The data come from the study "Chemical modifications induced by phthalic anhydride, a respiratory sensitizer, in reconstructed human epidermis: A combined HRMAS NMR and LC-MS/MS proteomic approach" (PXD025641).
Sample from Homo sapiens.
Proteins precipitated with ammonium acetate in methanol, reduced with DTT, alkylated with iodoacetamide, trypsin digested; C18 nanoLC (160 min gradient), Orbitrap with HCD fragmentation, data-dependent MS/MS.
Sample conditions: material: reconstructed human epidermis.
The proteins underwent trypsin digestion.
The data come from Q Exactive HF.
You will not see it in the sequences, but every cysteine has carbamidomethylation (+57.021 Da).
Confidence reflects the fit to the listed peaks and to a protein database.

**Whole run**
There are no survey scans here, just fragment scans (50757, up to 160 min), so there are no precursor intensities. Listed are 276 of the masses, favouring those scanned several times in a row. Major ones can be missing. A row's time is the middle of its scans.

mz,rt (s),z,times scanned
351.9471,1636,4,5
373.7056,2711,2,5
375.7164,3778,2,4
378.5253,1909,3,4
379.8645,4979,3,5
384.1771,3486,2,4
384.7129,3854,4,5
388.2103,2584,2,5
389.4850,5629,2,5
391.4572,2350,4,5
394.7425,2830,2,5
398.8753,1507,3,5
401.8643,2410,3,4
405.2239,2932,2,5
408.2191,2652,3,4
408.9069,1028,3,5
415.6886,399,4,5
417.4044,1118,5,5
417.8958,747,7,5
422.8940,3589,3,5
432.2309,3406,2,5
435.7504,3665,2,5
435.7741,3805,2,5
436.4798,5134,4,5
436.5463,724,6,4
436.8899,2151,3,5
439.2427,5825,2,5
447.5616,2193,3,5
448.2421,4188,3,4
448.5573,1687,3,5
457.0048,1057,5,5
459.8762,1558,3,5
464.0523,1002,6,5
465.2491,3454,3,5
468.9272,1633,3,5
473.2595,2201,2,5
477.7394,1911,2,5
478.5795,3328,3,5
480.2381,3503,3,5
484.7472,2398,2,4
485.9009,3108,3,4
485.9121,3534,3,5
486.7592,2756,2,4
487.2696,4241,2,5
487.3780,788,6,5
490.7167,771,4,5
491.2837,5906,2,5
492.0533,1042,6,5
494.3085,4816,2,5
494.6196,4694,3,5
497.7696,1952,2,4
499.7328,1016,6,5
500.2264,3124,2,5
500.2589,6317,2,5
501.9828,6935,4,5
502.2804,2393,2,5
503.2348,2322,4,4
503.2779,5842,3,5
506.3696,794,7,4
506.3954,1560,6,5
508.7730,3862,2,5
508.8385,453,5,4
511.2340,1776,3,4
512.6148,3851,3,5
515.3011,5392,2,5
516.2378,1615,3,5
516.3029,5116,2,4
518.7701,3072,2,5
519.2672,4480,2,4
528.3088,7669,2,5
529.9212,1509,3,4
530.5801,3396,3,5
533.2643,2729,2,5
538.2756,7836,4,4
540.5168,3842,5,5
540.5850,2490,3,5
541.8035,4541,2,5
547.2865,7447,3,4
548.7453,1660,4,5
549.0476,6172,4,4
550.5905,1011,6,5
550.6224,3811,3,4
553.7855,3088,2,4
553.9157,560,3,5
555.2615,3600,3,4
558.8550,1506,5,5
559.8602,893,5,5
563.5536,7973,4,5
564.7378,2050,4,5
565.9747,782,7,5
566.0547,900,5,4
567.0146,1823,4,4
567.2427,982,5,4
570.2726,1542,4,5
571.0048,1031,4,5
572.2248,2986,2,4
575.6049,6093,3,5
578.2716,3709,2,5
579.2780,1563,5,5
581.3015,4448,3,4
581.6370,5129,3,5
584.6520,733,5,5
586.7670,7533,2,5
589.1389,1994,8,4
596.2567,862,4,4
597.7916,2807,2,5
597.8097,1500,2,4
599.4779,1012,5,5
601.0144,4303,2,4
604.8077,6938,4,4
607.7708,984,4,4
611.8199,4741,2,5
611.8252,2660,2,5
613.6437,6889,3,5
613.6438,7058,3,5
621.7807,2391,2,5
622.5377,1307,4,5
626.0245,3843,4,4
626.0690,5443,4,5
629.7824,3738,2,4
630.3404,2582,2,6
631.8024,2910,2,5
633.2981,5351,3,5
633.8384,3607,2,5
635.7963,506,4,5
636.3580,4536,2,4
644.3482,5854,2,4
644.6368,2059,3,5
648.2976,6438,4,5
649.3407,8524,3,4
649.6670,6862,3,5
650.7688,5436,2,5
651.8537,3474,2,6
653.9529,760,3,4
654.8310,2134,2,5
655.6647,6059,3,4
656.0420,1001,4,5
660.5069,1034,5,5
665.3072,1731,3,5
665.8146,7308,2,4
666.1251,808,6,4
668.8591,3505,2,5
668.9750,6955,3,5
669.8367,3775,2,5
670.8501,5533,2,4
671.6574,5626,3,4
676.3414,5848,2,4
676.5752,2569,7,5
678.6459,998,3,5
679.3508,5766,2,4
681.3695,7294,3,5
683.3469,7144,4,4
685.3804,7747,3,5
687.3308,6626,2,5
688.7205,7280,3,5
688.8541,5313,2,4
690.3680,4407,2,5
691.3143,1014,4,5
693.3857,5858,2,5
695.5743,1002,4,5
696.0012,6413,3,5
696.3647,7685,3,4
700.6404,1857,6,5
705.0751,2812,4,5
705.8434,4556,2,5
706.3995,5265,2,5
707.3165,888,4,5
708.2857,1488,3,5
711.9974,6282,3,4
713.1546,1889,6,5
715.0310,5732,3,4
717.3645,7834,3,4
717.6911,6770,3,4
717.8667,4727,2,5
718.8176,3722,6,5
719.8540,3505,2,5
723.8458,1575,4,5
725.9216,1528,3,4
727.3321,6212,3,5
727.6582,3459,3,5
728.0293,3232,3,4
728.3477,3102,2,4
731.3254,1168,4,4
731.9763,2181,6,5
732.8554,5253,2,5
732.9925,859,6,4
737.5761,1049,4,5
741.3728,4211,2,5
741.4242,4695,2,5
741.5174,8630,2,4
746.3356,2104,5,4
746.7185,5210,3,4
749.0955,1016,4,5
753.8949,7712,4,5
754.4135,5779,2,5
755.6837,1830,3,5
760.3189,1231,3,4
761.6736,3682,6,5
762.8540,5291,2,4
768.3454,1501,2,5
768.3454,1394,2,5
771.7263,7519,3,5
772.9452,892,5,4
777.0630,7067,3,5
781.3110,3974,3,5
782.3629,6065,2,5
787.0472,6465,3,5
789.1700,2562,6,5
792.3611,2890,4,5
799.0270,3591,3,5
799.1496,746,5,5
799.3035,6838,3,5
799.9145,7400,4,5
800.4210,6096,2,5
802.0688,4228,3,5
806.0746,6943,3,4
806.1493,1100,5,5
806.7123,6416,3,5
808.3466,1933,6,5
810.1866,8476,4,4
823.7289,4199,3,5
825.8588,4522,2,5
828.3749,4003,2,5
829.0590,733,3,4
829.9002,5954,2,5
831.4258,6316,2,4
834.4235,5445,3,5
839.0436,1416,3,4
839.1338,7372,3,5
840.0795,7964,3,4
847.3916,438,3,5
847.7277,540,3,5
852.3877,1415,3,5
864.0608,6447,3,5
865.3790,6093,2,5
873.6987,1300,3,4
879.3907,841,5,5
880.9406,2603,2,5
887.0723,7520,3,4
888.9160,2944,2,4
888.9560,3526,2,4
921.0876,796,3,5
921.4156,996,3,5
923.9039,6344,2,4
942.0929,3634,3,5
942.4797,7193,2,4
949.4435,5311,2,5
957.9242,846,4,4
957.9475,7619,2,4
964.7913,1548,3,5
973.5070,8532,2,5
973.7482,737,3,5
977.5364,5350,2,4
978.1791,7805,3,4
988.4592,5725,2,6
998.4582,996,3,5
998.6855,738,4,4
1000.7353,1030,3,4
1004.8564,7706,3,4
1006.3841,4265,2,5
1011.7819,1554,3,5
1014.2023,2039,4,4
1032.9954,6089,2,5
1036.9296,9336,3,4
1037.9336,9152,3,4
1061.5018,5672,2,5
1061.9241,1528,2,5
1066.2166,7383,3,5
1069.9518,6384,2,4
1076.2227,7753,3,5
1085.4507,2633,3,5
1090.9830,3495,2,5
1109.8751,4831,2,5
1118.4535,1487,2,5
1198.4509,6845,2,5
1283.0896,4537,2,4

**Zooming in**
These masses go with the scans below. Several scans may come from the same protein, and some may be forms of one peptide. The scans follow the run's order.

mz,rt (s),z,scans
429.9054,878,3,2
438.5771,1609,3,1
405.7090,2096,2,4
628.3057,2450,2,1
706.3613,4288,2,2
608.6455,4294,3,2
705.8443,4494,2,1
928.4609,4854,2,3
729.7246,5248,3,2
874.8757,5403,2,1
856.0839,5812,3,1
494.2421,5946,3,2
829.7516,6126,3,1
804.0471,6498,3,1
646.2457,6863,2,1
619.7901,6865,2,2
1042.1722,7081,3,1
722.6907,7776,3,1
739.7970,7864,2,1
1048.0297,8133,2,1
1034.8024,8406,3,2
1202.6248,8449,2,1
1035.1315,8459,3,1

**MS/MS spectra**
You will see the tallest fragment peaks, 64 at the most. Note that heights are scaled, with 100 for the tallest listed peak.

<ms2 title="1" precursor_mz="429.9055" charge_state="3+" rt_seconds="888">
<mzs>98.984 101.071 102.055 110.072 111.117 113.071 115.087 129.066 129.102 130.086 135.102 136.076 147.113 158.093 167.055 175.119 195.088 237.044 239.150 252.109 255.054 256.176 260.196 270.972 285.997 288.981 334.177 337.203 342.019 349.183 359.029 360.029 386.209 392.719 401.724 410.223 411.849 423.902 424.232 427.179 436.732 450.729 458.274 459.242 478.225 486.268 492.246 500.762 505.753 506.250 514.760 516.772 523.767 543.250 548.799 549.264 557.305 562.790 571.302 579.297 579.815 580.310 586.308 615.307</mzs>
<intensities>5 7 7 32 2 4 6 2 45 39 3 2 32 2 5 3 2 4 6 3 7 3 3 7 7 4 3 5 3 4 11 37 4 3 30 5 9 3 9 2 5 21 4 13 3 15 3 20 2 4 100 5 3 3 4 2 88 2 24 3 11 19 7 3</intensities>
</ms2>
Assignments: y1 +K at 147.113, y2 +I at 260.196, y5 2+ +REQ at 337.203, y6 2+ +E at 401.724, y8 2+ +TE at 516.772, b2 +VR at 256.176, b4 +TE at 486.268, b5 +E at 615.307, b6 2+ +R at 386.209, b7 2+ +E at 450.729, b8 2+ +Q at 514.760, b9 2+ +I at 571.302, y1-H2O at 129.102, y1-NH3 at 130.086, y6-H2O 2+ at 392.719, y9-NH3 2+ at 586.308, b2-NH3 at 239.150, b8-H2O 2+ at 505.753, b8-NH3 2+ at 506.250, b9-NH3 2+ at 562.790, a4 at 458.274, precursor-H2O 3+ at 423.902, precursor-NH3 3+ at 424.232, int. EREQ at 543.250, Q immonium at 101.071, E immonium at 102.055
Candidate: VRTEEREQIK (0.99)

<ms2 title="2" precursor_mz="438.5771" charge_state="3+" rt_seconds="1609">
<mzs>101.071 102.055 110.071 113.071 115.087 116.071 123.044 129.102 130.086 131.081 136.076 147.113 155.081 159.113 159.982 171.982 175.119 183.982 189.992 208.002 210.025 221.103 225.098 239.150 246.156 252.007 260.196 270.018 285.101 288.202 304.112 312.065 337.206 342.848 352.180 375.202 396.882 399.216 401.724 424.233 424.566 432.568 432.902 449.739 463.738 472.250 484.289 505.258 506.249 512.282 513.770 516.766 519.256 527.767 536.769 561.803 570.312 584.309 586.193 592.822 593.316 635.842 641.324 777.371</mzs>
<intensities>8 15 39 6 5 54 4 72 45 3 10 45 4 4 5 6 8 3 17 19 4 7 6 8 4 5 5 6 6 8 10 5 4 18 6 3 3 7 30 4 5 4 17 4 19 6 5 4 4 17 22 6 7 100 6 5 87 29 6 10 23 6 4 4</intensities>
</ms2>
Relative to scan 1, this peptide measures about 26.01 Da heavier. Shared peaks include scan 1's y1, y2, y5 2+, y6 2+ and y8 2+. Shifted by that mass, divided by the ion's charge: that scan's b4 to 512.282, b5 to 641.324, b6 2+ to 399.216, b7 2+ to 463.738, b8 2+ to 527.767.
Assignments: y1 +K at 147.113, y2 +I at 260.196, y5 2+ +REQ at 337.206, y6 2+ +E at 401.724, y8 2+ +TE at 516.766, y9 3+ +R at 396.882, b4 at 512.282, b5 +E at 641.324, b6 2+ +R at 399.216, b7 2+ +E at 463.738, b8 2+ +Q at 527.767, b9 2+ +I at 584.309, y1-H2O at 129.102, y1-NH3 at 130.086, b8-NH3 2+ at 519.256, a4 at 484.289, precursor-NH3 3+ at 432.902, Q immonium at 101.071, E immonium at 102.055
Candidate: (+26.02)-VRTEEREQIK (0.80)

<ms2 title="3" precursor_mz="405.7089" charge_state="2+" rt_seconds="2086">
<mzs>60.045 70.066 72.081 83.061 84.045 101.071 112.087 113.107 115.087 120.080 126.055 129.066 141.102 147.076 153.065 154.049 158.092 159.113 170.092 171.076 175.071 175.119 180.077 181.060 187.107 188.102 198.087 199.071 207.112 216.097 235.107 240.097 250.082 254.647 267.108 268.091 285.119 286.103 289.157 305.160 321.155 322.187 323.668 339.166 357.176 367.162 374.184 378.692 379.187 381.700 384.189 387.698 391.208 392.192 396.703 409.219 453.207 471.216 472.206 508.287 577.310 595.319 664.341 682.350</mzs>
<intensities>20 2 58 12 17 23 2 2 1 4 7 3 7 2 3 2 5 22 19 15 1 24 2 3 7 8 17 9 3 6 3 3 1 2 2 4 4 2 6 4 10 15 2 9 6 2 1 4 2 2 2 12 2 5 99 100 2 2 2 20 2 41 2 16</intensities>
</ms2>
Assignments: y1 +R at 175.119, y2 +F at 322.187, y3 +S at 409.219, y4 +V at 508.287, y4 2+ at 254.647, y5 +S at 595.319, y6 +S at 682.350, b2 +QS at 216.097, y1-NH3 at 158.092, y2-NH3 at 305.160, y3-H2O at 391.208, y3-NH3 at 392.192, y5-H2O at 577.310, y5-H2O 2+ at 289.157, y6-H2O at 664.341, b2-H2O at 198.087, b2-NH3 at 199.071, b3-H2O at 285.119, b3-NH3 at 286.103, b4-H2O at 384.189, b5-H2O at 471.216, b5-NH3 at 472.206, a1 at 101.071, a2 at 188.102, precursor-H2O 2+ at 396.703, int. SS-CO at 147.076, int. SV-CO at 159.113, int. SS at 175.071, int. SV at 187.107, int. SF-CO at 207.112, int. SF at 235.107, S immonium at 60.045, V immonium at 72.081, Q-NH3 immonium at 84.045, R-NH3 immonium at 112.087, F immonium at 120.080
Candidate: QSSVSFR (0.99)

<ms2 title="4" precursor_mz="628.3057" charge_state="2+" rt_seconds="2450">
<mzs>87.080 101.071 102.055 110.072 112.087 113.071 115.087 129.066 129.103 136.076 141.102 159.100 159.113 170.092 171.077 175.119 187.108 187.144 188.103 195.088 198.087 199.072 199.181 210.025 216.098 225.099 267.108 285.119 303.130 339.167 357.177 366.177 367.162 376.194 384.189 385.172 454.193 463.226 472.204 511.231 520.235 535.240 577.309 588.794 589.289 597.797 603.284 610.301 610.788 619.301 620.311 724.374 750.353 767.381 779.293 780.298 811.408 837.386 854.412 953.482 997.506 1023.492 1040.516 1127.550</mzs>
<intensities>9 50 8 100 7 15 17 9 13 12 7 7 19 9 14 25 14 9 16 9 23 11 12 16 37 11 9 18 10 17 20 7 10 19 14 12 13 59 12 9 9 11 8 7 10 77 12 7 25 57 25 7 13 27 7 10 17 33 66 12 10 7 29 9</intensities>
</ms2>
Compared with scan 3, the neutral mass is about 445.19 Da heavier. The peaks in common include scan 3's b2 and y1. Moved by the same mass: scan 3's y2 to 767.381 (y7 here), y3 to 854.412 (y8 here), y4 to 953.482 (y9 here), y5 to 1040.516 (y10 here), y6 to 1127.550 (y11 here).
Assignments: y1 +R at 175.119, y4 +GGS at 376.194, y5 +S at 463.226, y6 +R(+0.98) at 620.311, y7 +F at 767.381, y8 +S at 854.412, y9 +V at 953.482, y10 +S at 1040.516, y11 +S at 1127.550, b2 +QS at 216.098, b3 +S at 303.130, y6-NH3 at 603.284, y7-NH3 at 750.353, y8-NH3 at 837.386, y10-NH3 at 1023.492, b2-H2O at 198.087, b2-NH3 at 199.072, b3-H2O at 285.119, b4-NH3 at 385.172, b5-NH3 at 472.204, a1 at 101.071, a2 at 188.103, precursor-H2O 2+ at 619.301, int. SV-CO at 159.113, int. SV at 187.108, R-NH3 immonium at 112.087
Candidate: QSSVSFR(+0.98)SGGSR (0.90)

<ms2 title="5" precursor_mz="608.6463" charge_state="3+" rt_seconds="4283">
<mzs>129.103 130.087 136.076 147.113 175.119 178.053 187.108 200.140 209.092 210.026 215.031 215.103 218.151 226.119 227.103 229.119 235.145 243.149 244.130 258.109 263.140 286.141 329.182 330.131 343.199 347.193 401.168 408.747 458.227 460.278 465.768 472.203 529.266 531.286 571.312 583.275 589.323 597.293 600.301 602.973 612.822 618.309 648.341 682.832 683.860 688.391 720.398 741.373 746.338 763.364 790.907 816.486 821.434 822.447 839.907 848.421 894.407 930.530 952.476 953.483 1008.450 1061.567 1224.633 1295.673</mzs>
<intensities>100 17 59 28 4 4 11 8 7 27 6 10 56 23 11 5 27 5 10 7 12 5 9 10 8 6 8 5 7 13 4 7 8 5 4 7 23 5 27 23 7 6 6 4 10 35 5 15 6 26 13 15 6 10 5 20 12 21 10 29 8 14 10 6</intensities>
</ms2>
Assignments: y1 +K at 147.113, y2 +A at 218.151, y3 +E at 347.193, y4 +L at 460.278, y5 +E at 589.323, y6 +V at 688.391, y7 +K at 816.486, y7 2+ at 408.747, y8 +N at 930.530, y8 2+ at 465.768, y9 +M at 1061.567, y9 2+ at 531.286, y10 +Y at 1224.633, y10 2+ at 612.822, y11 +A at 1295.673, y11 2+ at 648.341, y12 2+ +A at 683.860, y13 2+ +D at 741.373, y14 2+ +V at 790.907, y15 2+ +D at 848.421, b2 +KD at 244.130, b3 +V at 343.199, b4 +D at 458.227, b5 +A at 529.266, b6 +A at 600.301, b7 +Y at 763.364, b8 +M at 894.407, b9 +N at 1008.450, b11 2+ +KV at 618.309, b12 2+ +E at 682.832, y1-H2O at 129.103, y1-NH3 at 130.087, y2-H2O at 200.140, y3-H2O at 329.182, y5-H2O at 571.312, y15-NH3 2+ at 839.907, b2-H2O at 226.119, b2-NH3 at 227.103, b6-NH3 at 583.275, b7-NH3 at 746.338, precursor-NH3 3+ at 602.973, int. DV-CO at 187.108, int. DV at 215.103, int. VE at 229.119, int. DAA at 258.109, int. VDA at 286.141, int. DVD at 330.131, int. DVDA at 401.168, Y immonium at 136.076
Candidate: KDVDAAYMNKVELEAK (0.99)

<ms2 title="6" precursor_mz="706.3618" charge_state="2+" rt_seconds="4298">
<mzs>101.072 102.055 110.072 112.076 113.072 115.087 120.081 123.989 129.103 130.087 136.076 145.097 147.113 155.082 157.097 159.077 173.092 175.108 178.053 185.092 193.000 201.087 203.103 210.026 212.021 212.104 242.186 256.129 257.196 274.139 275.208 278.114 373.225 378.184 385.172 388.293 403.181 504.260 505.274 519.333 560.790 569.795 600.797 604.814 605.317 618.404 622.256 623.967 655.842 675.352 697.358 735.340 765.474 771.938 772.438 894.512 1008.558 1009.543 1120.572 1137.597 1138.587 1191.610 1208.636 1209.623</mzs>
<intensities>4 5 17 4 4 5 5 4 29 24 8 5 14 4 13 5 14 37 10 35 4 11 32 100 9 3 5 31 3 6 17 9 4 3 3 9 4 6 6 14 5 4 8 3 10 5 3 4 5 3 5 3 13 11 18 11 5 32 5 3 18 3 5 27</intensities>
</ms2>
Assignments: y1 +K at 147.113, y2 +K at 275.208, y3 +L at 388.293, y4 +M at 519.333, y5 +V at 618.404, y6 +F at 765.474, y7 +E at 894.512, y8 +N(+0.98) at 1009.543, y8 2+ at 505.274, y9 +E at 1138.587, y9 2+ at 569.795, y10 +A at 1209.623, y10 2+ at 605.317, y11 2+ +T at 655.842, b2 +TT at 203.103, b3 +A at 274.139, b4 +E at 403.181, y1-H2O at 129.103, y1-NH3 at 130.087, y2-H2O at 257.196, y9-H2O at 1120.572, y9-H2O 2+ at 560.790, y10-H2O at 1191.610, b2-H2O at 185.092, b3-H2O at 256.129, b4-H2O at 385.172, a2 at 175.108, precursor-H2O 2+ at 697.358, int. TA-CO at 145.097, int. TA-H2O at 155.082, int. TA at 173.092, int. AE at 201.087, int. LK at 242.186, int. MLK at 373.225, int. FVM at 378.184, E immonium at 102.055, F immonium at 120.081
Candidate: TTAEN(+0.98)EFVMLKK (0.99)

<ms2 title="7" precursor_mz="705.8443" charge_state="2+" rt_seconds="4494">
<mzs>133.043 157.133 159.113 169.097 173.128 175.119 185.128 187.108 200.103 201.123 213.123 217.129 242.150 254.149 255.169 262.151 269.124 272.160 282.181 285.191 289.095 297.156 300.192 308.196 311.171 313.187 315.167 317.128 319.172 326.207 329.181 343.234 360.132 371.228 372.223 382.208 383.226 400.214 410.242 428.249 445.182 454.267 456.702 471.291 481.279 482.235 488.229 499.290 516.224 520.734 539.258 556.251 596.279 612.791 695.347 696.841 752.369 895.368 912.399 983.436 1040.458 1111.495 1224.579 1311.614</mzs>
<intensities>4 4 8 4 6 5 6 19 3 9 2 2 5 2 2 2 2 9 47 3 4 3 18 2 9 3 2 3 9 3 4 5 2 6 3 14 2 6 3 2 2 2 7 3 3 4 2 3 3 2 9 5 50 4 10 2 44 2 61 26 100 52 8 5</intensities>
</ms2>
Assignments: y1 +R at 175.119, y2 +S at 262.151, y3 +G at 319.172, y4 +Y at 482.235, y5 +G at 539.258, y6 +G at 596.279, y7 +V at 695.347, y8 +G at 752.369, y9 +C at 912.399, y9 2+ at 456.702, y10 +A at 983.436, y11 +G at 1040.458, y11 2+ at 520.734, y12 +A at 1111.495, y12 2+ at 556.251, y13 +L at 1224.579, y13 2+ at 612.791, y14 +S at 1311.614, b2 +VS at 187.108, b3 +L at 300.192, b4 +A at 371.228, b5 +G at 428.249, b6 +A at 499.290, y9-NH3 at 895.368, b2-H2O at 169.097, b3-H2O at 282.181, b5-H2O at 410.242, b6-H2O at 481.279, a2 at 159.113, a4 at 343.234, a6 at 471.291, precursor-H2O 2+ at 696.841, int. LA-CO at 157.133, int. SL-CO at 173.128, int. LA at 185.128, int. AGA at 200.103, int. SL at 201.123, int. LAG at 242.150, int. SLA-H2O at 254.149, int. SLA at 272.160, int. GAC at 289.095, int. LAGA at 313.187, int. CGV at 317.128, int. SLAG at 329.181, int. AGAC at 360.132, C(cam) immonium at 133.043
Candidate: VSLAGACGVGGYGSR (0.99)

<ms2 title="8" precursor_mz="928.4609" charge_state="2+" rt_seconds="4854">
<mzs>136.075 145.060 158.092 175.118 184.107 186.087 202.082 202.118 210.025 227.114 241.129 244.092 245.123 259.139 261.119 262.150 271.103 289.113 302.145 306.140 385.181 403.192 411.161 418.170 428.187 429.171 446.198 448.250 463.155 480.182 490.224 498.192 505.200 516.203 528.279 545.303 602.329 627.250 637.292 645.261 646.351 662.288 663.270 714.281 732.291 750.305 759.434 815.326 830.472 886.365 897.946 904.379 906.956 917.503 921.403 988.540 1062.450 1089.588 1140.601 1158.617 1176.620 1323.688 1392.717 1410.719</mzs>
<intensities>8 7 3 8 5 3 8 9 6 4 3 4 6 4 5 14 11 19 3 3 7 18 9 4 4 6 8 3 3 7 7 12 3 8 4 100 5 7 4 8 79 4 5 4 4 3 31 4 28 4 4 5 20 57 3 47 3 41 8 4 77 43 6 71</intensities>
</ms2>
Assignments: y1 +R at 175.118, y2 +S at 262.150, y4 +SV at 448.250, y5 +P at 545.303, y6 +T at 646.351, y7 +I at 759.434, y8 +A at 830.472, y9 +S at 917.503, y10 +A at 988.540, y11 +T at 1089.588, y12 +S at 1176.620, y13 +F at 1323.688, y14 +S at 1410.719, b2 +SG at 145.060, b3 +G at 202.082, b4 +S at 289.113, b5 +R(+0.98) at 446.198, y1-NH3 at 158.092, y2-NH3 at 245.123, y5-NH3 at 528.279, y12-H2O at 1158.617, y14-H2O at 1392.717, b4-H2O at 271.103, b5-H2O at 428.187, b5-NH3 at 429.171, b6-NH3 at 516.203, b7-H2O at 662.288, b7-NH3 at 663.270, b8-NH3 at 750.305, b10-H2O at 921.403, a4 at 261.119, int. GSR(+0.98) at 302.145
Candidate: SGGSR(+0.98)SFSTASAITPSVSR (0.90)

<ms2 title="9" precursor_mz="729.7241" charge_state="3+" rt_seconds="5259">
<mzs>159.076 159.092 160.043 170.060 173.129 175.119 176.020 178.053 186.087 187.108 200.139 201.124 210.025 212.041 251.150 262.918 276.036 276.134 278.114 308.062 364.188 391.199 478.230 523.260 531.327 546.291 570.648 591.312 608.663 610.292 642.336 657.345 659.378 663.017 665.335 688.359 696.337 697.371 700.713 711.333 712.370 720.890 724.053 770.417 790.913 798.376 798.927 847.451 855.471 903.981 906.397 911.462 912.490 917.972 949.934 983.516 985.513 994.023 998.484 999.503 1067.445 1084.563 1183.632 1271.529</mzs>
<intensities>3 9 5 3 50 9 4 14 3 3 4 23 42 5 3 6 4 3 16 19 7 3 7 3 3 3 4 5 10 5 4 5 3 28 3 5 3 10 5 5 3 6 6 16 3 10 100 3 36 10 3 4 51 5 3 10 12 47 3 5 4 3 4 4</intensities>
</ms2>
Assignments: y1 +R at 175.119, y5 at 523.260, y6 +S at 610.292, y8 +ST at 798.376, y9 +I at 911.462, y10 +S at 998.484, y15 2+ at 770.417, y16 2+ +G at 798.927, y17 2+ +L at 855.471, y18 2+ +N at 912.490, y18 3+ at 608.663, y19 2+ +Y at 994.023, y19 3+ at 663.017, y20 3+ +L at 700.713, b2 +SL at 201.124, b3 +Y at 364.188, b4 +N at 478.230, b5 +L at 591.312, y18-NH3 2+ at 903.981, y19-NH3 2+ at 985.513, a2 at 173.129, precursor-NH3 3+ at 724.053, int. YN at 278.114, int. LYN at 391.199
Candidate: SLYNLGGSKRISISTSGGSFR (0.99)

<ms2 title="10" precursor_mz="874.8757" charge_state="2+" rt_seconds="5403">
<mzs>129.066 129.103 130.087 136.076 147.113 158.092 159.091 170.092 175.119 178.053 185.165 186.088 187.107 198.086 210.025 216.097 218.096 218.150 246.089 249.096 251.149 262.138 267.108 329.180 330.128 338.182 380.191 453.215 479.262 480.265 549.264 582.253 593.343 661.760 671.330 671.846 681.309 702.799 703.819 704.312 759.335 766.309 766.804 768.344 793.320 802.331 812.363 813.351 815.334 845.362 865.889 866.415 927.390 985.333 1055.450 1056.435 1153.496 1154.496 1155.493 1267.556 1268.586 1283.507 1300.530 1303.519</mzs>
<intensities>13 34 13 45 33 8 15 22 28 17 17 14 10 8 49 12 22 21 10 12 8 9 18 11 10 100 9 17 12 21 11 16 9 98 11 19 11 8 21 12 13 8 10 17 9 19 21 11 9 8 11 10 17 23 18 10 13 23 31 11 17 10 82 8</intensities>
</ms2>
Assignments: y1 +K at 147.113, y2 +A at 218.150, b3 +DVD at 330.128, b7 at 766.309, y1-H2O at 129.103, y1-NH3 at 130.087, y3-H2O at 329.180, b14-NH3 2+ at 793.320, a2 at 187.107, Y immonium at 136.076
Candidate: DVDAAYMNKVELEAK plus an iron(III) ion in place of three protons (+52.911 Da), site not determined (0.40)

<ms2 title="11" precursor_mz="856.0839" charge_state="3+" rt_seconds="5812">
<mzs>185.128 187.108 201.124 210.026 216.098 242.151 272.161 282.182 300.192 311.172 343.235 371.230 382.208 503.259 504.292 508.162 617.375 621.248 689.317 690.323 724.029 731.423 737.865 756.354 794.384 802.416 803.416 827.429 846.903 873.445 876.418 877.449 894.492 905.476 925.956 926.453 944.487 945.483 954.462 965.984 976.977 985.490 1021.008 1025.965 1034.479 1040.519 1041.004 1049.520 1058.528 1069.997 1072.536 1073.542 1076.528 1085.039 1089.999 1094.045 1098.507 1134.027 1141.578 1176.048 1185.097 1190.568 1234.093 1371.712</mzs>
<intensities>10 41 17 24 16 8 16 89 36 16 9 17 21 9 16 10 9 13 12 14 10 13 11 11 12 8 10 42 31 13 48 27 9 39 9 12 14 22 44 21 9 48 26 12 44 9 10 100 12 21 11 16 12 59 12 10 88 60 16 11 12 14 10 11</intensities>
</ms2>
Relative to scan 7, this peptide measures about 1155.56 Da heavier. Recurring here: that scan's b2, b3 and b4. Shifted by that mass, divided by the ion's charge: that scan's y9 2+ to 1034.479 (y19 2+ here), y11 2+ to 1098.507 (y21 2+ here), y12 2+ to 1134.027 (y22 2+ here), y13 2+ to 1190.568 (y23 2+ here).
Assignments: y5 at 504.292, y6 +L at 617.375, y7 +N at 731.423, y13 2+ at 737.865, y16 2+ +GGY at 876.418, y17 2+ +V at 925.956, y18 2+ +G at 954.462, y19 2+ +C at 1034.479, y20 2+ +A at 1069.997, y21 2+ +G at 1098.507, y22 2+ +A at 1134.027, y22 3+ at 756.354, y23 2+ +L at 1190.568, y24 2+ +S at 1234.093, b2 +VS at 187.108, b3 +L at 300.192, b4 +A at 371.230, y8-NH3 at 877.449, y16-H3PO4 2+ at 827.429, y18-H3PO4 2+ at 905.476, y19-H3PO4 2+ at 985.490, y19-NH3 2+ at 1025.965, y20-H3PO4 2+ at 1021.008, y21-H3PO4 2+ at 1049.520, y21-NH3 2+ at 1089.999, y22-H3PO4 2+ at 1085.039, y23-H3PO4 2+ at 1141.578, y24-H3PO4 2+ at 1185.097, b3-H2O at 282.182, b19-H3PO4 2+ at 926.453, a4 at 343.235, int. LA at 185.128, int. SL at 201.124, int. LAG at 242.151, int. SLA at 272.161
Candidate: VSLAGACGVGGYGSRS(+79.97)LYNLGGSKR (0.55); else VSLAGACGVGGYGS(+79.97)RSLYNLGGSKR (0.40)

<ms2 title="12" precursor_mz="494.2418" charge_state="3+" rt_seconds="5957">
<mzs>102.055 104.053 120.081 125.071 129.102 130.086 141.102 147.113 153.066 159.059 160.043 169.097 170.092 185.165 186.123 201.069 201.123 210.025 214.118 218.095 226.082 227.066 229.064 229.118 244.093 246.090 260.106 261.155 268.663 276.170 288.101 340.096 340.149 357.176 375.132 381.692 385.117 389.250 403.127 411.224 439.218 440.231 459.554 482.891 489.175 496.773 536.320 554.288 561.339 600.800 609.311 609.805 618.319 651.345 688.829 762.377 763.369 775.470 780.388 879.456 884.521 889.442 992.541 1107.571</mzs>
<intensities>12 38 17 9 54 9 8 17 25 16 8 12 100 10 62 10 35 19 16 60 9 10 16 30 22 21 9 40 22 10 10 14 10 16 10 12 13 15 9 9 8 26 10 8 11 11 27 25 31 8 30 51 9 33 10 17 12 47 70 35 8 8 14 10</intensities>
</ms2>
Assignments: y1 +K at 147.113, y2 +N at 261.155, y3 +K at 389.250, y4 +F at 536.320, y4 2+ at 268.663, y5 +D at 651.345, y6 +E at 780.388, y7 +V at 879.456, y7 2+ at 440.231, y8 +L at 992.541, y8 2+ at 496.773, y9 +D at 1107.571, y9 2+ at 554.288, y10 2+ +Q at 618.319, b2 +NM at 246.090, b4 +QD at 489.175, y1-H2O at 129.102, y1-NH3 at 130.086, y6-H2O at 762.377, y6-H2O 2+ at 381.692, y10-H2O 2+ at 609.311, y10-NH3 2+ at 609.805, b2-NH3 at 229.064, a2 at 218.095, int. DL-CO at 201.123, int. DL at 229.118, int. QD at 244.093, int. MQ at 260.106, int. FK at 276.170, int. QDL at 357.176, int. MQD at 375.132, E immonium at 102.055, M immonium at 104.053, F immonium at 120.081
Candidate: NMQDLVEDFKNK (0.99)

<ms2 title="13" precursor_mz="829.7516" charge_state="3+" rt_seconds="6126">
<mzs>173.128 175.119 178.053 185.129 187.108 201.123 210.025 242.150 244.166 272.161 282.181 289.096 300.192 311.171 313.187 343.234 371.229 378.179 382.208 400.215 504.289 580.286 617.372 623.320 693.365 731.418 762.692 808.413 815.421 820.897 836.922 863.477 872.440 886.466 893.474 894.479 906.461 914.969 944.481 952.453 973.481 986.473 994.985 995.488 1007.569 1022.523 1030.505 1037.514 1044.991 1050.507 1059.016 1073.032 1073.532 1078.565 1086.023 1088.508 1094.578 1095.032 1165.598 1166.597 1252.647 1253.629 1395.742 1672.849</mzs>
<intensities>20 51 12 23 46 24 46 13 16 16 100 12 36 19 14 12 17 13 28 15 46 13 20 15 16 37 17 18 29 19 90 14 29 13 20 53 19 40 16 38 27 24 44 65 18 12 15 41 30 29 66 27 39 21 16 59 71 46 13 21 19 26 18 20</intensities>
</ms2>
Relative to scan 7, the neutral mass is about 1076.56 Da heavier. Shared peaks include scan 7's b2, b3, b4 and y1. Moved by the same mass, divided by the ion's charge: that scan's y3 to 1395.742 (y13 here), y6 to 1672.849 (y16 here), y9 2+ to 994.985 (y19 2+ here), y11 2+ to 1059.016 (y21 2+ here).
Assignments: y1 +R at 175.119, y5 at 504.289, y6 +L at 617.372, y7 +N at 731.418, y8 +Y at 894.479, y9 +L at 1007.569, y13 at 1395.742, y15 2+ +GY at 808.413, y16 +G at 1672.849, y16 2+ at 836.922, y17 2+ +V at 886.466, y18 2+ +G at 914.969, y19 2+ +C at 994.985, y20 2+ +A at 1030.505, y21 2+ +G at 1059.016, b2 +VS at 187.108, b3 +L at 300.192, b4 +A at 371.229, b10 at 872.440, y18-NH3 2+ at 906.461, y19-NH3 2+ at 986.473, y21-NH3 2+ at 1050.507, y22-NH3 2+ at 1086.023, b3-H2O at 282.181, a4 at 343.234, int. SL-CO at 173.128, int. LA at 185.129, int. SL at 201.123, int. LAG at 242.150, int. SLA at 272.161, int. GAC at 289.096, int. LAGA at 313.187, y19 2+ isotope at 995.488
Candidate: VSLAGACGVGGYGSR(+0.98)SLYNLGGSKR (0.90)

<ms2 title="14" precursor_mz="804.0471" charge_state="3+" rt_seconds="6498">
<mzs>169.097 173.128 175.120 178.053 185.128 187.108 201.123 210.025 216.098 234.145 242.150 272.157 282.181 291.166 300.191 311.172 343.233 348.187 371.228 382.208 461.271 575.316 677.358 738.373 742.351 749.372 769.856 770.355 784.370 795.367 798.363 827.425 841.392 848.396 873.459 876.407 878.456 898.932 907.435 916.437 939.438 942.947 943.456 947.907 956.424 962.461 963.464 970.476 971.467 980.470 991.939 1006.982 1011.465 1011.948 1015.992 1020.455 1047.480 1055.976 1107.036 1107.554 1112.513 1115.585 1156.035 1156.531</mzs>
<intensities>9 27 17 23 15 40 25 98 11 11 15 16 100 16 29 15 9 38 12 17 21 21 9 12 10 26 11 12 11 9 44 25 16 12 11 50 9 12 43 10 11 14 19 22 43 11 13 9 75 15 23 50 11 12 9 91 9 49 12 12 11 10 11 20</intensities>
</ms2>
Assignments: y2 +SK at 234.145, y3 +G at 291.166, y4 +G at 348.187, y5 +L at 461.271, y6 +N at 575.316, y7 +Y at 738.373, y14 2+ at 769.856, y15 2+ +G at 798.363, y17 2+ +GV at 876.407, y18 2+ +C at 956.424, y19 2+ +A at 991.939, y20 2+ +G at 1020.455, y21 2+ +A at 1055.976, y22 2+ +L at 1112.513, y23 2+ +S at 1156.035, b2 +VS at 187.108, b3 +L at 300.191, b4 +A at 371.228, y15-H3PO4 2+ at 749.372, y17-H3PO4 2+ at 827.425, y18-H3PO4 2+ at 907.435, y18-NH3 2+ at 947.907, y19-H3PO4 2+ at 942.947, y20-H3PO4 2+ at 971.467, y20-NH3 2+ at 1011.948, y21-H3PO4 2+ at 1006.982, y23-H3PO4 2+ at 1107.036, b2-H2O at 169.097, b3-H2O at 282.181, a4 at 343.233, int. SL-CO at 173.128, int. LA at 185.128, int. SL at 201.123, int. LAG at 242.150, y14 2+ isotope at 770.355, y19-H3PO4 2+ isotope at 943.456, y23 2+ isotope at 1156.531
Candidate: VSLAGACGVGGYGS(+79.97)RSLYNLGGSK (0.50); else VSLAGACGVGGYGSRS(+79.97)LYNLGGSK (0.50)

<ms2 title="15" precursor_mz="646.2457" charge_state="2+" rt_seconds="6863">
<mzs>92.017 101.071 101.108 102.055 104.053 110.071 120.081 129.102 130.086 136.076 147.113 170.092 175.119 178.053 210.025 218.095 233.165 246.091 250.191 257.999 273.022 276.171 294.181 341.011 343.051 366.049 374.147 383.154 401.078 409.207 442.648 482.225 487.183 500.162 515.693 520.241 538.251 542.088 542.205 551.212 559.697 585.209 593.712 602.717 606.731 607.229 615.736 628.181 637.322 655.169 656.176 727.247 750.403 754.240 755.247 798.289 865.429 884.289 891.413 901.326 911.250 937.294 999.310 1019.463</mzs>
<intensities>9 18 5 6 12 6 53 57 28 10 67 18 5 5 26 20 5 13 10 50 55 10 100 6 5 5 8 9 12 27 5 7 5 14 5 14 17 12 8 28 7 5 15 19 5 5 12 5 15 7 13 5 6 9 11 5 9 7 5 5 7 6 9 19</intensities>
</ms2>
Assignments: y1 +K at 147.113, y2 +F at 294.181, y3 +D at 409.207, y4 +E at 538.251, y5 +V at 637.322, y6 +L at 750.403, b2 +NM at 246.091, b3 +Q at 374.147, b4 +D(+52.91) at 542.088, b5 +L at 655.169, b6 +V at 754.240, y1-H2O at 129.102, y1-NH3 at 130.086, y2-H2O at 276.171, y4-H2O at 520.241, a2 at 218.095, Q immonium at 101.071, K immonium at 101.108, E immonium at 102.055, M immonium at 104.053, F immonium at 120.081
Candidate: NMQDLVEDFK and an iron(III) ion in place of three protons (+52.911 Da), position not fixed by the fragments (0.90)

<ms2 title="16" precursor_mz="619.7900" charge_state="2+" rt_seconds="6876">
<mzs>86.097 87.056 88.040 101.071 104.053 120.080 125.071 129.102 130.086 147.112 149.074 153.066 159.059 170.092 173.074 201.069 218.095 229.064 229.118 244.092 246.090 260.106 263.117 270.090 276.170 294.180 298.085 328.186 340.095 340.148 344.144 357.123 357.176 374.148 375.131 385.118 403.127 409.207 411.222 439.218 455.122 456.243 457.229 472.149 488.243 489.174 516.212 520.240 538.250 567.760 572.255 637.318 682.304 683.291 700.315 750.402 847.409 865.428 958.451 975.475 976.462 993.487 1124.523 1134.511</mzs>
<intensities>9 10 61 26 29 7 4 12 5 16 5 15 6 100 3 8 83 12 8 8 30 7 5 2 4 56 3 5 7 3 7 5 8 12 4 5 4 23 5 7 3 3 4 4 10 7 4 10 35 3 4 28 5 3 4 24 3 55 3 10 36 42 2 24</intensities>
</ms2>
Against scan 15, this peptide measures about 52.91 Da lighter. The peaks in common include that scan's b2, b3, y1, y2, y3, y4, y5 and y6. Moved by the same mass: scan 15's b4 to 489.174.
Assignments: y1 +K at 147.112, y2 +F at 294.180, y3 +D at 409.207, y4 +E at 538.250, y5 +V at 637.318, y6 +L at 750.402, y7 +D at 865.428, y8 +Q at 993.487, y9 +M at 1124.523, b2 +NM at 246.090, b3 +Q at 374.148, b4 +D at 489.174, y1-H2O at 129.102, y1-NH3 at 130.086, y2-H2O at 276.170, y4-H2O at 520.240, y8-H2O at 975.475, y8-NH3 at 976.462, y8-H2O 2+ at 488.243, b2-NH3 at 229.064, b3-NH3 at 357.123, b4-NH3 at 472.149, a1 at 87.056, a2 at 218.095, int. DL at 229.118, int. QD at 244.092, int. MQ at 260.106, int. DLV at 328.186, int. VED at 344.144, int. QDL at 357.176, int. MQD at 375.131, int. QDLV at 456.243, int. DLVE at 457.229, L/I immonium at 86.097, D immonium at 88.040, Q immonium at 101.071, M immonium at 104.053, F immonium at 120.080
Candidate: NMQDLVEDFK (0.99)

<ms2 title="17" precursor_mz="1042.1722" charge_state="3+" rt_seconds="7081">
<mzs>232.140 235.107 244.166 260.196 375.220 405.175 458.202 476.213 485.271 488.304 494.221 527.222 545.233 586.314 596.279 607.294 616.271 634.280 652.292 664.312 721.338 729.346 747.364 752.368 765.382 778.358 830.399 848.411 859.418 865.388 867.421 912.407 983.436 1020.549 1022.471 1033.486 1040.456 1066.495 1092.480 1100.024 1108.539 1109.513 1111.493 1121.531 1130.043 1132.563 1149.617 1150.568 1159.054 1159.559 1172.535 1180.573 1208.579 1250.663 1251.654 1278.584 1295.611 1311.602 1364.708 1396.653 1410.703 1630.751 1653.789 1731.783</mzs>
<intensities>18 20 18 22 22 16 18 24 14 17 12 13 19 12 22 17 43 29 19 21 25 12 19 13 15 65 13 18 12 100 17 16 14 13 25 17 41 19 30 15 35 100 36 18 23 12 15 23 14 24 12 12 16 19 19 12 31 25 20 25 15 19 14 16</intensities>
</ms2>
Assignments: y2 +GR at 232.140, y7 at 607.294, y8 +G at 664.312, y9 +G at 721.338, y10 +G at 778.358, y11 +S at 865.388, b2 +SF at 235.107, b5 +STA at 494.221, b7 +SA at 652.292, b8 +I at 765.382, b4-H2O at 405.175, b5-H2O at 476.213, b7-H2O at 634.280, b8-H2O at 747.364, b9-H2O at 848.411
Candidate: SFSTASAITPSVSRTSFTSVSRSGGGGGGGFGR isolated at M+2 (0.90)

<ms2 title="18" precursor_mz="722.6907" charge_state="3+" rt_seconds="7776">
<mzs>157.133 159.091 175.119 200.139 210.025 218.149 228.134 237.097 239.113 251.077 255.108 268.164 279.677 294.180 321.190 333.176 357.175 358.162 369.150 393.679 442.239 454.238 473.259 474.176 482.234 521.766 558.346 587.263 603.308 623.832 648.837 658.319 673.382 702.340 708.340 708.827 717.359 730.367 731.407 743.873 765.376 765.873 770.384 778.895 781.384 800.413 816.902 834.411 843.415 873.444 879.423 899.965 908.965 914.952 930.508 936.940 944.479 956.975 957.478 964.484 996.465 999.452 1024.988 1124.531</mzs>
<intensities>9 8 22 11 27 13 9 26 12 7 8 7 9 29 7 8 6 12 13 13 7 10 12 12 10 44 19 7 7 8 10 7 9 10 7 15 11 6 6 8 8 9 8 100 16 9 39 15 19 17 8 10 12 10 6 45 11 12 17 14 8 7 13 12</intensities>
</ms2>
Assignments: y2 +FK at 294.180, y9 at 1124.531, b4 at 442.239, b6 +SE at 658.319, b9 2+ +LRN(+0.98) at 521.766, b12 2+ +MQD at 708.827, b13 2+ +L at 765.376, b15 2+ +VE at 879.423, b16 2+ +D at 936.940, b13 2+ isotope at 765.873
Candidate: GRLDSELRN(+0.98)MQDLVEDFK (0.70)

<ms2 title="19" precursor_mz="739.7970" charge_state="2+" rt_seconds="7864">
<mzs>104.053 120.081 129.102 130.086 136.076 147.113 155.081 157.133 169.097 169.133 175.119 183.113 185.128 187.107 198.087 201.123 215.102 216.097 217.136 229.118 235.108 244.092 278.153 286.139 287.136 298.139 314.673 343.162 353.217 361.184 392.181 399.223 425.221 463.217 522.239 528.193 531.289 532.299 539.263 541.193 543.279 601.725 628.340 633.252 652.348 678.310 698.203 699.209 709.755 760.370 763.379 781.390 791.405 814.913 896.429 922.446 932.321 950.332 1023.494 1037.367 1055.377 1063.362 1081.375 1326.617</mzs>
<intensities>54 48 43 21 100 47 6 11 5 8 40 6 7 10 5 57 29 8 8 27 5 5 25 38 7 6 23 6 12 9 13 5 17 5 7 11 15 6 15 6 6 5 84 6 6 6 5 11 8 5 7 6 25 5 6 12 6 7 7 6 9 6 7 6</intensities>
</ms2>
Assignments: y1 +K at 147.113, y2 +M at 278.153, y3 +F at 425.221, y4 +N at 539.263, y5 +I at 652.348, y6 +E at 781.390, b2 +VD at 215.102, b3 +A at 286.139, b4 +L at 399.223, b6 +MD(+52.91) at 698.203, y1-H2O at 129.102, y1-NH3 at 130.086, y4-NH3 at 522.239, y6-H2O at 763.379, a2 at 187.107, M immonium at 104.053, F immonium at 120.081
Candidate: VDALMDEINFMK + an iron(III) ion in place of three protons (+52.911 Da) (site open) (0.90)

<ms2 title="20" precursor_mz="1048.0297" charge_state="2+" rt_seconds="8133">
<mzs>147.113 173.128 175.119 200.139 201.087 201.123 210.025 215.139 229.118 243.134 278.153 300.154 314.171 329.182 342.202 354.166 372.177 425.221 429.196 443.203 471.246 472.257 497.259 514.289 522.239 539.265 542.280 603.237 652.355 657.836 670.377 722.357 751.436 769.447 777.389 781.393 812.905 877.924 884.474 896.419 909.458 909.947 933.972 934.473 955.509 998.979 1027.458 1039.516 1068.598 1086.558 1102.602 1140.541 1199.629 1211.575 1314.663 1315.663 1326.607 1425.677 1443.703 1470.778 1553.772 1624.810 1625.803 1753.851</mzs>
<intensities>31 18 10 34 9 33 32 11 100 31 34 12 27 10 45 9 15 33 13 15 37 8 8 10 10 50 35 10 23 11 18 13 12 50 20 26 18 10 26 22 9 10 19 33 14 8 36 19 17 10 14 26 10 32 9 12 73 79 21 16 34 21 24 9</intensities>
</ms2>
Against scan 19, this peptide measures about 616.47 Da heavier. Shared peaks include that scan's y1, y2, y3, y4, y5 and y6. Shifted by that mass: that scan's b6 to 1314.663 (b12 here).
Assignments: y1 +K at 147.113, y2 +M at 278.153, y3 +F at 425.221, y4 +N at 539.265, y5 +I at 652.355, y6 +E at 781.393, y7 +D at 896.419, y8 +M at 1027.458, y9 +L at 1140.541, y10 +A at 1211.575, y11 +D at 1326.607, y12 +V at 1425.677, y13 +K at 1553.772, y13 2+ at 777.389, y14 +A at 1624.810, y14 2+ at 812.905, y15 +E at 1753.851, y16 2+ +L at 933.972, b2 +VE at 229.118, b3 +L at 342.202, b4 +E at 471.246, b5 +A at 542.280, b6 +K at 670.377, b7 +V at 769.447, b8 +D at 884.474, b9 +A at 955.509, b10 +L at 1068.598, b11 +M at 1199.629, b12 +D at 1314.663, b12 2+ at 657.836, b13 +E at 1443.703, b13 2+ at 722.357, b16 2+ +INF at 909.458, y4-NH3 at 522.239, b7-H2O at 751.436, a2 at 201.123, a5 at 514.289, precursor-NH3 2+ at 1039.516, int. AK at 200.139, int. EA at 201.087, int. EL-CO at 215.139, int. EL at 243.134, int. DAL at 300.154, int. LEA at 314.171, int. EAK at 329.182, int. ELE-H2O at 354.166, int. ELE at 372.177, y16 2+ isotope at 934.473, b12 isotope at 1315.663, y14 isotope at 1625.803
Candidate: VELEAKVDALMDEINFMK (0.99)

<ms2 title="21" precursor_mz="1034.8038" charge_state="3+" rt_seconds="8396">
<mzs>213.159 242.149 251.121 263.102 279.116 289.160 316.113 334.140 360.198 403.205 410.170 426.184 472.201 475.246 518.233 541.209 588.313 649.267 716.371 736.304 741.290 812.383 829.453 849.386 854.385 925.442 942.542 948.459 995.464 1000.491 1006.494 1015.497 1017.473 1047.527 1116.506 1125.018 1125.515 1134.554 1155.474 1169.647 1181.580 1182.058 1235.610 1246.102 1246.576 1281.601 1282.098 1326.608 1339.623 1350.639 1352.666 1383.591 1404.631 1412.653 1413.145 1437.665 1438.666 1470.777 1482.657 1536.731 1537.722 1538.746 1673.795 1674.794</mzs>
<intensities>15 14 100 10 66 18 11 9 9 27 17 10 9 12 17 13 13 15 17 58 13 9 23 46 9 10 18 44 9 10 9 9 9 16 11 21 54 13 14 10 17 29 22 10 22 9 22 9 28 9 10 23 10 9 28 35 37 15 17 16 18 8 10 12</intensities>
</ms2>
Assignments: y2 +NR at 289.160, y3 +N at 403.205, y4 +D at 518.233, y5 +M at 649.267, y6 +S at 736.304, y7 +L at 849.386, y8 +V at 948.459, y9 +V at 1047.527, y10 +S at 1134.554, y11 +T at 1235.610, y12 +D at 1350.639, y13 +S at 1437.665, y14 +V at 1536.731, y15 +H at 1673.795, y18 2+ +MQT at 1017.473, y20 2+ +SQ at 1125.018, y23 2+ +AEL at 1281.601, y25 2+ +FD at 1412.653, b2 +MF at 279.116, b3 +F at 426.184, b4 +D at 541.209, b6 +AE at 741.290, b7 +L at 854.385, y20-NH3 2+ at 1116.506, a2 at 251.121, int. VL at 213.159, int. FD at 263.102, int. DAE at 316.113, int. FDA at 334.140, int. FFD at 410.170, y20 2+ isotope at 1125.515, y23 2+ isotope at 1282.098, y25 2+ isotope at 1413.145, y13 isotope at 1438.666, y14 isotope at 1537.722, y15 isotope at 1674.794
Candidate: MFFDAELSQMQTHVSDTSVVLSMDNNR (0.99)

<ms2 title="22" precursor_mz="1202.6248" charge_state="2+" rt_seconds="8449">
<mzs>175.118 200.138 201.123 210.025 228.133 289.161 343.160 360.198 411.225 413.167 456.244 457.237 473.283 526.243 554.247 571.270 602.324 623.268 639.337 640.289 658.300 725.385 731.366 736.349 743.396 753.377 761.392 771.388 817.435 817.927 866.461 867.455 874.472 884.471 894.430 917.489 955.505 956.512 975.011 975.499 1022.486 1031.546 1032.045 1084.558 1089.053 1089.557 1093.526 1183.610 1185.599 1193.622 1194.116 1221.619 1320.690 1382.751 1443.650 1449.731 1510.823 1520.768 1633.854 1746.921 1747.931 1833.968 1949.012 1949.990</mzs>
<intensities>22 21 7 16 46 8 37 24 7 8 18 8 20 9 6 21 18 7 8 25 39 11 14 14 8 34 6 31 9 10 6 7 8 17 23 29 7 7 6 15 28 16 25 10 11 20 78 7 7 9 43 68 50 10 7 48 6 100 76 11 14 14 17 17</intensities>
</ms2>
Assignments: y1 +R at 175.118, y2 +N at 289.161, y3 +A at 360.198, y4 +I at 473.283, y5 +E at 602.324, y6 +E at 731.366, y7 +Y at 894.430, y8 +Q at 1022.486, y9 +A at 1093.526, y10 +K at 1221.619, y11 +V at 1320.690, y12 +E at 1449.731, y13 +A at 1520.768, y14 +I at 1633.854, y14 2+ at 817.435, y15 +I at 1746.921, y16 +S at 1833.968, y16 2+ at 917.489, y17 +D at 1949.012, y17 2+ at 975.011, y18 2+ +L at 1031.546, y19 2+ +D at 1089.053, b2 +NL at 228.133, b3 +D at 343.160, b4 +L at 456.244, b5 +D at 571.270, b6 +S at 658.300, b7 +I at 771.388, b8 +I at 884.471, b9 +A at 955.505, b10 +E at 1084.558, b11 +V at 1183.610, b13 +KA at 1382.751, b14 +Q at 1510.823, b5-NH3 at 554.247, b6-H2O at 640.289, b7-H2O at 753.377, b8-H2O at 866.461, a2 at 200.138, a7 at 743.396, precursor-H2O 2+ at 1193.622, precursor-NH3 2+ at 1194.116, int. SI at 201.123, b9 isotope at 956.512, y18 2+ isotope at 1032.045, y19 2+ isotope at 1089.557, y15 isotope at 1747.931
Candidate: NLDLDSIIAEVKAQYEEIANR (0.99)

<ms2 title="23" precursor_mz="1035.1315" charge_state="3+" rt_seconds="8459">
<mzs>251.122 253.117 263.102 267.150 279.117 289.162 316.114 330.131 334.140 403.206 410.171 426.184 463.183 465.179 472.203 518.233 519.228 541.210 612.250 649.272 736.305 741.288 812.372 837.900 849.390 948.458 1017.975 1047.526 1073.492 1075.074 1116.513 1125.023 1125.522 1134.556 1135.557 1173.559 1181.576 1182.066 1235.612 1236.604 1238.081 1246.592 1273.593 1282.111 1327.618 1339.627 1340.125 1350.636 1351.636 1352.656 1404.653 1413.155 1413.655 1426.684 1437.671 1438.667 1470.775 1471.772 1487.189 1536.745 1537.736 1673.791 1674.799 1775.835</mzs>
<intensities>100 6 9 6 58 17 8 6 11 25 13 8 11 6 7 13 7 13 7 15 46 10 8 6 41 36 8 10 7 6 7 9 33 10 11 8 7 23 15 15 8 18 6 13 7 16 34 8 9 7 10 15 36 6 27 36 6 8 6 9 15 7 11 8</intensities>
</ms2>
Relative to scan 21, this peptide measures about 0.98 Da heavier. The peaks in common include that scan's y8, y9, y10, y11, y12, y13, y14 and y15. Moved by the same mass, divided by the ion's charge: that scan's y18 2+ to 1017.975, y20 2+ to 1125.522, y23 2+ to 1282.111, y25 2+ to 1413.155.
Assignments: y2 +NR at 289.162, y3 +N at 403.206, y4 +D at 518.233, y5 +M at 649.272, y6 +S at 736.305, y7 +L at 849.390, y8 +V at 948.458, y9 +V at 1047.526, y10 +S at 1134.556, y11 +T at 1235.612, y12 +D at 1350.636, y13 +S at 1437.671, y14 +V at 1536.745, y15 +H at 1673.791, y18 2+ +MQ(+0.98)T at 1017.975, y20 2+ +SQ at 1125.522, y21 2+ +L at 1182.066, y22 2+ +E at 1246.592, y23 2+ +A at 1282.111, y24 2+ +D at 1339.627, y25 2+ +F at 1413.155, b2 +MF at 279.117, b3 +F at 426.184, b4 +D at 541.210, b5 +A at 612.250, b6 +E at 741.288, y19-NH3 2+ at 1073.492, y20-H2O 2+ at 1116.513, y21-NH3 2+ at 1173.559, y22-NH3 2+ at 1238.081, y23-NH3 2+ at 1273.593, y25-NH3 2+ at 1404.653, a2 at 251.122, int. FD at 263.102, int. DAE at 316.114, int. FDA at 334.140, int. FFD at 410.171, int. FDAE at 463.183, y10 isotope at 1135.557, y24 2+ isotope at 1340.125, y12 isotope at 1351.636, y25 2+ isotope at 1413.655, y13 isotope at 1438.667, y14 isotope at 1537.736, y15 isotope at 1674.799
Candidate: MFFDAELSQMQ(+0.98)THVSDTSVVLSMDNNR (0.50); else MFFDAELSQ(+0.98)MQTHVSDTSVVLSMDNNR (0.10)

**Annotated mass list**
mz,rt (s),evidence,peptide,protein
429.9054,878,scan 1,VRTEEREQIK,KRT5 (or a close relative)
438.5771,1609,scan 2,(+26.02)-VRTEEREQIK (uncertain),"KRT5 (or a close relative), if the peptide is right"
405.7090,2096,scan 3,QSSVSFR,KRT5 (or a close relative)
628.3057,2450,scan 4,QSSVSFR(+0.98)SGGSR,KRT5 (or a close relative)
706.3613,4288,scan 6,TTAEN(+0.98)EFVMLKK,KRT5 (or a close relative)
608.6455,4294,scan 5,KDVDAAYMNKVELEAK,KRT5 (or a close relative)
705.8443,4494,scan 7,VSLAGACGVGGYGSR,KRT5 (or a close relative)
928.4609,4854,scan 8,SGGSR(+0.98)SFSTASAITPSVSR,KRT5 (or a close relative)
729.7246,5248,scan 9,SLYNLGGSKRISISTSGGSFR,KRT5 (or a close relative)
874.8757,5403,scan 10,"DVDAAYMNKVELEAK and an iron(III) ion in place of three protons (+52.911 Da), position not fixed by the fragments (only a guess)","KRT5 (or a close relative), if the peptide is right"
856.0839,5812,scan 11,VSLAGACGVGGYGSRS(+79.97)LYNLGGSKR (site uncertain),KRT5 (or a close relative)
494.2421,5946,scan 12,NMQDLVEDFKNK,KRT5 (or a close relative)
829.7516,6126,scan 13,VSLAGACGVGGYGSR(+0.98)SLYNLGGSKR,KRT5 (or a close relative)
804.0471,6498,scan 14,VSLAGACGVGGYGS(+79.97)RSLYNLGGSK (site uncertain),KRT5 (or a close relative)
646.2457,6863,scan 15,"NMQDLVEDFK, carrying an iron(III) ion in place of three protons (+52.911 Da) at an undetermined site",KRT5 (or a close relative)
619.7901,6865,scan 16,NMQDLVEDFK,KRT5 (or a close relative)
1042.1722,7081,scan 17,SFSTASAITPSVSRTSFTSVSRSGGGGGGGFGR isolated at M+2,KRT5 (or a close relative)
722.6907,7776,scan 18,GRLDSELRN(+0.98)MQDLVEDFK (uncertain),"KRT5 (or a close relative), if the peptide is right"
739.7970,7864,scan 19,"VDALMDEINFMK plus an iron(III) ion in place of three protons (+52.911 Da), site not determined",KRT5 (or a close relative)
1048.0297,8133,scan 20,VELEAKVDALMDEINFMK,KRT5 (or a close relative)
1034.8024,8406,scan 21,MFFDAELSQMQTHVSDTSVVLSMDNNR,KRT5 (or a close relative)
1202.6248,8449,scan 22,NLDLDSIIAEVKAQYEEIANR,KRT5 (or a close relative)
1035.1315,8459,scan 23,MFFDAELSQMQ(+0.98)THVSDTSVVLSMDNNR (uncertain),"KRT5 (or a close relative), if the peptide is right"

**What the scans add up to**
- Scans 1, 3, 4, 5, 6, 7, 8, 9, 11, 12, 13, 14, 15, 16, 17, 19, 20, 21 and 22: 17 peptides of Keratin, type II cytoskeletal 5 (KRT5, P13647). These scans cover residues 4-84, 164-173, 246-257 and 266-352 of its 590 residues. 2 of the peptides could also come from a close relative. Scans 2, 10, 18 and 23 may belong here too.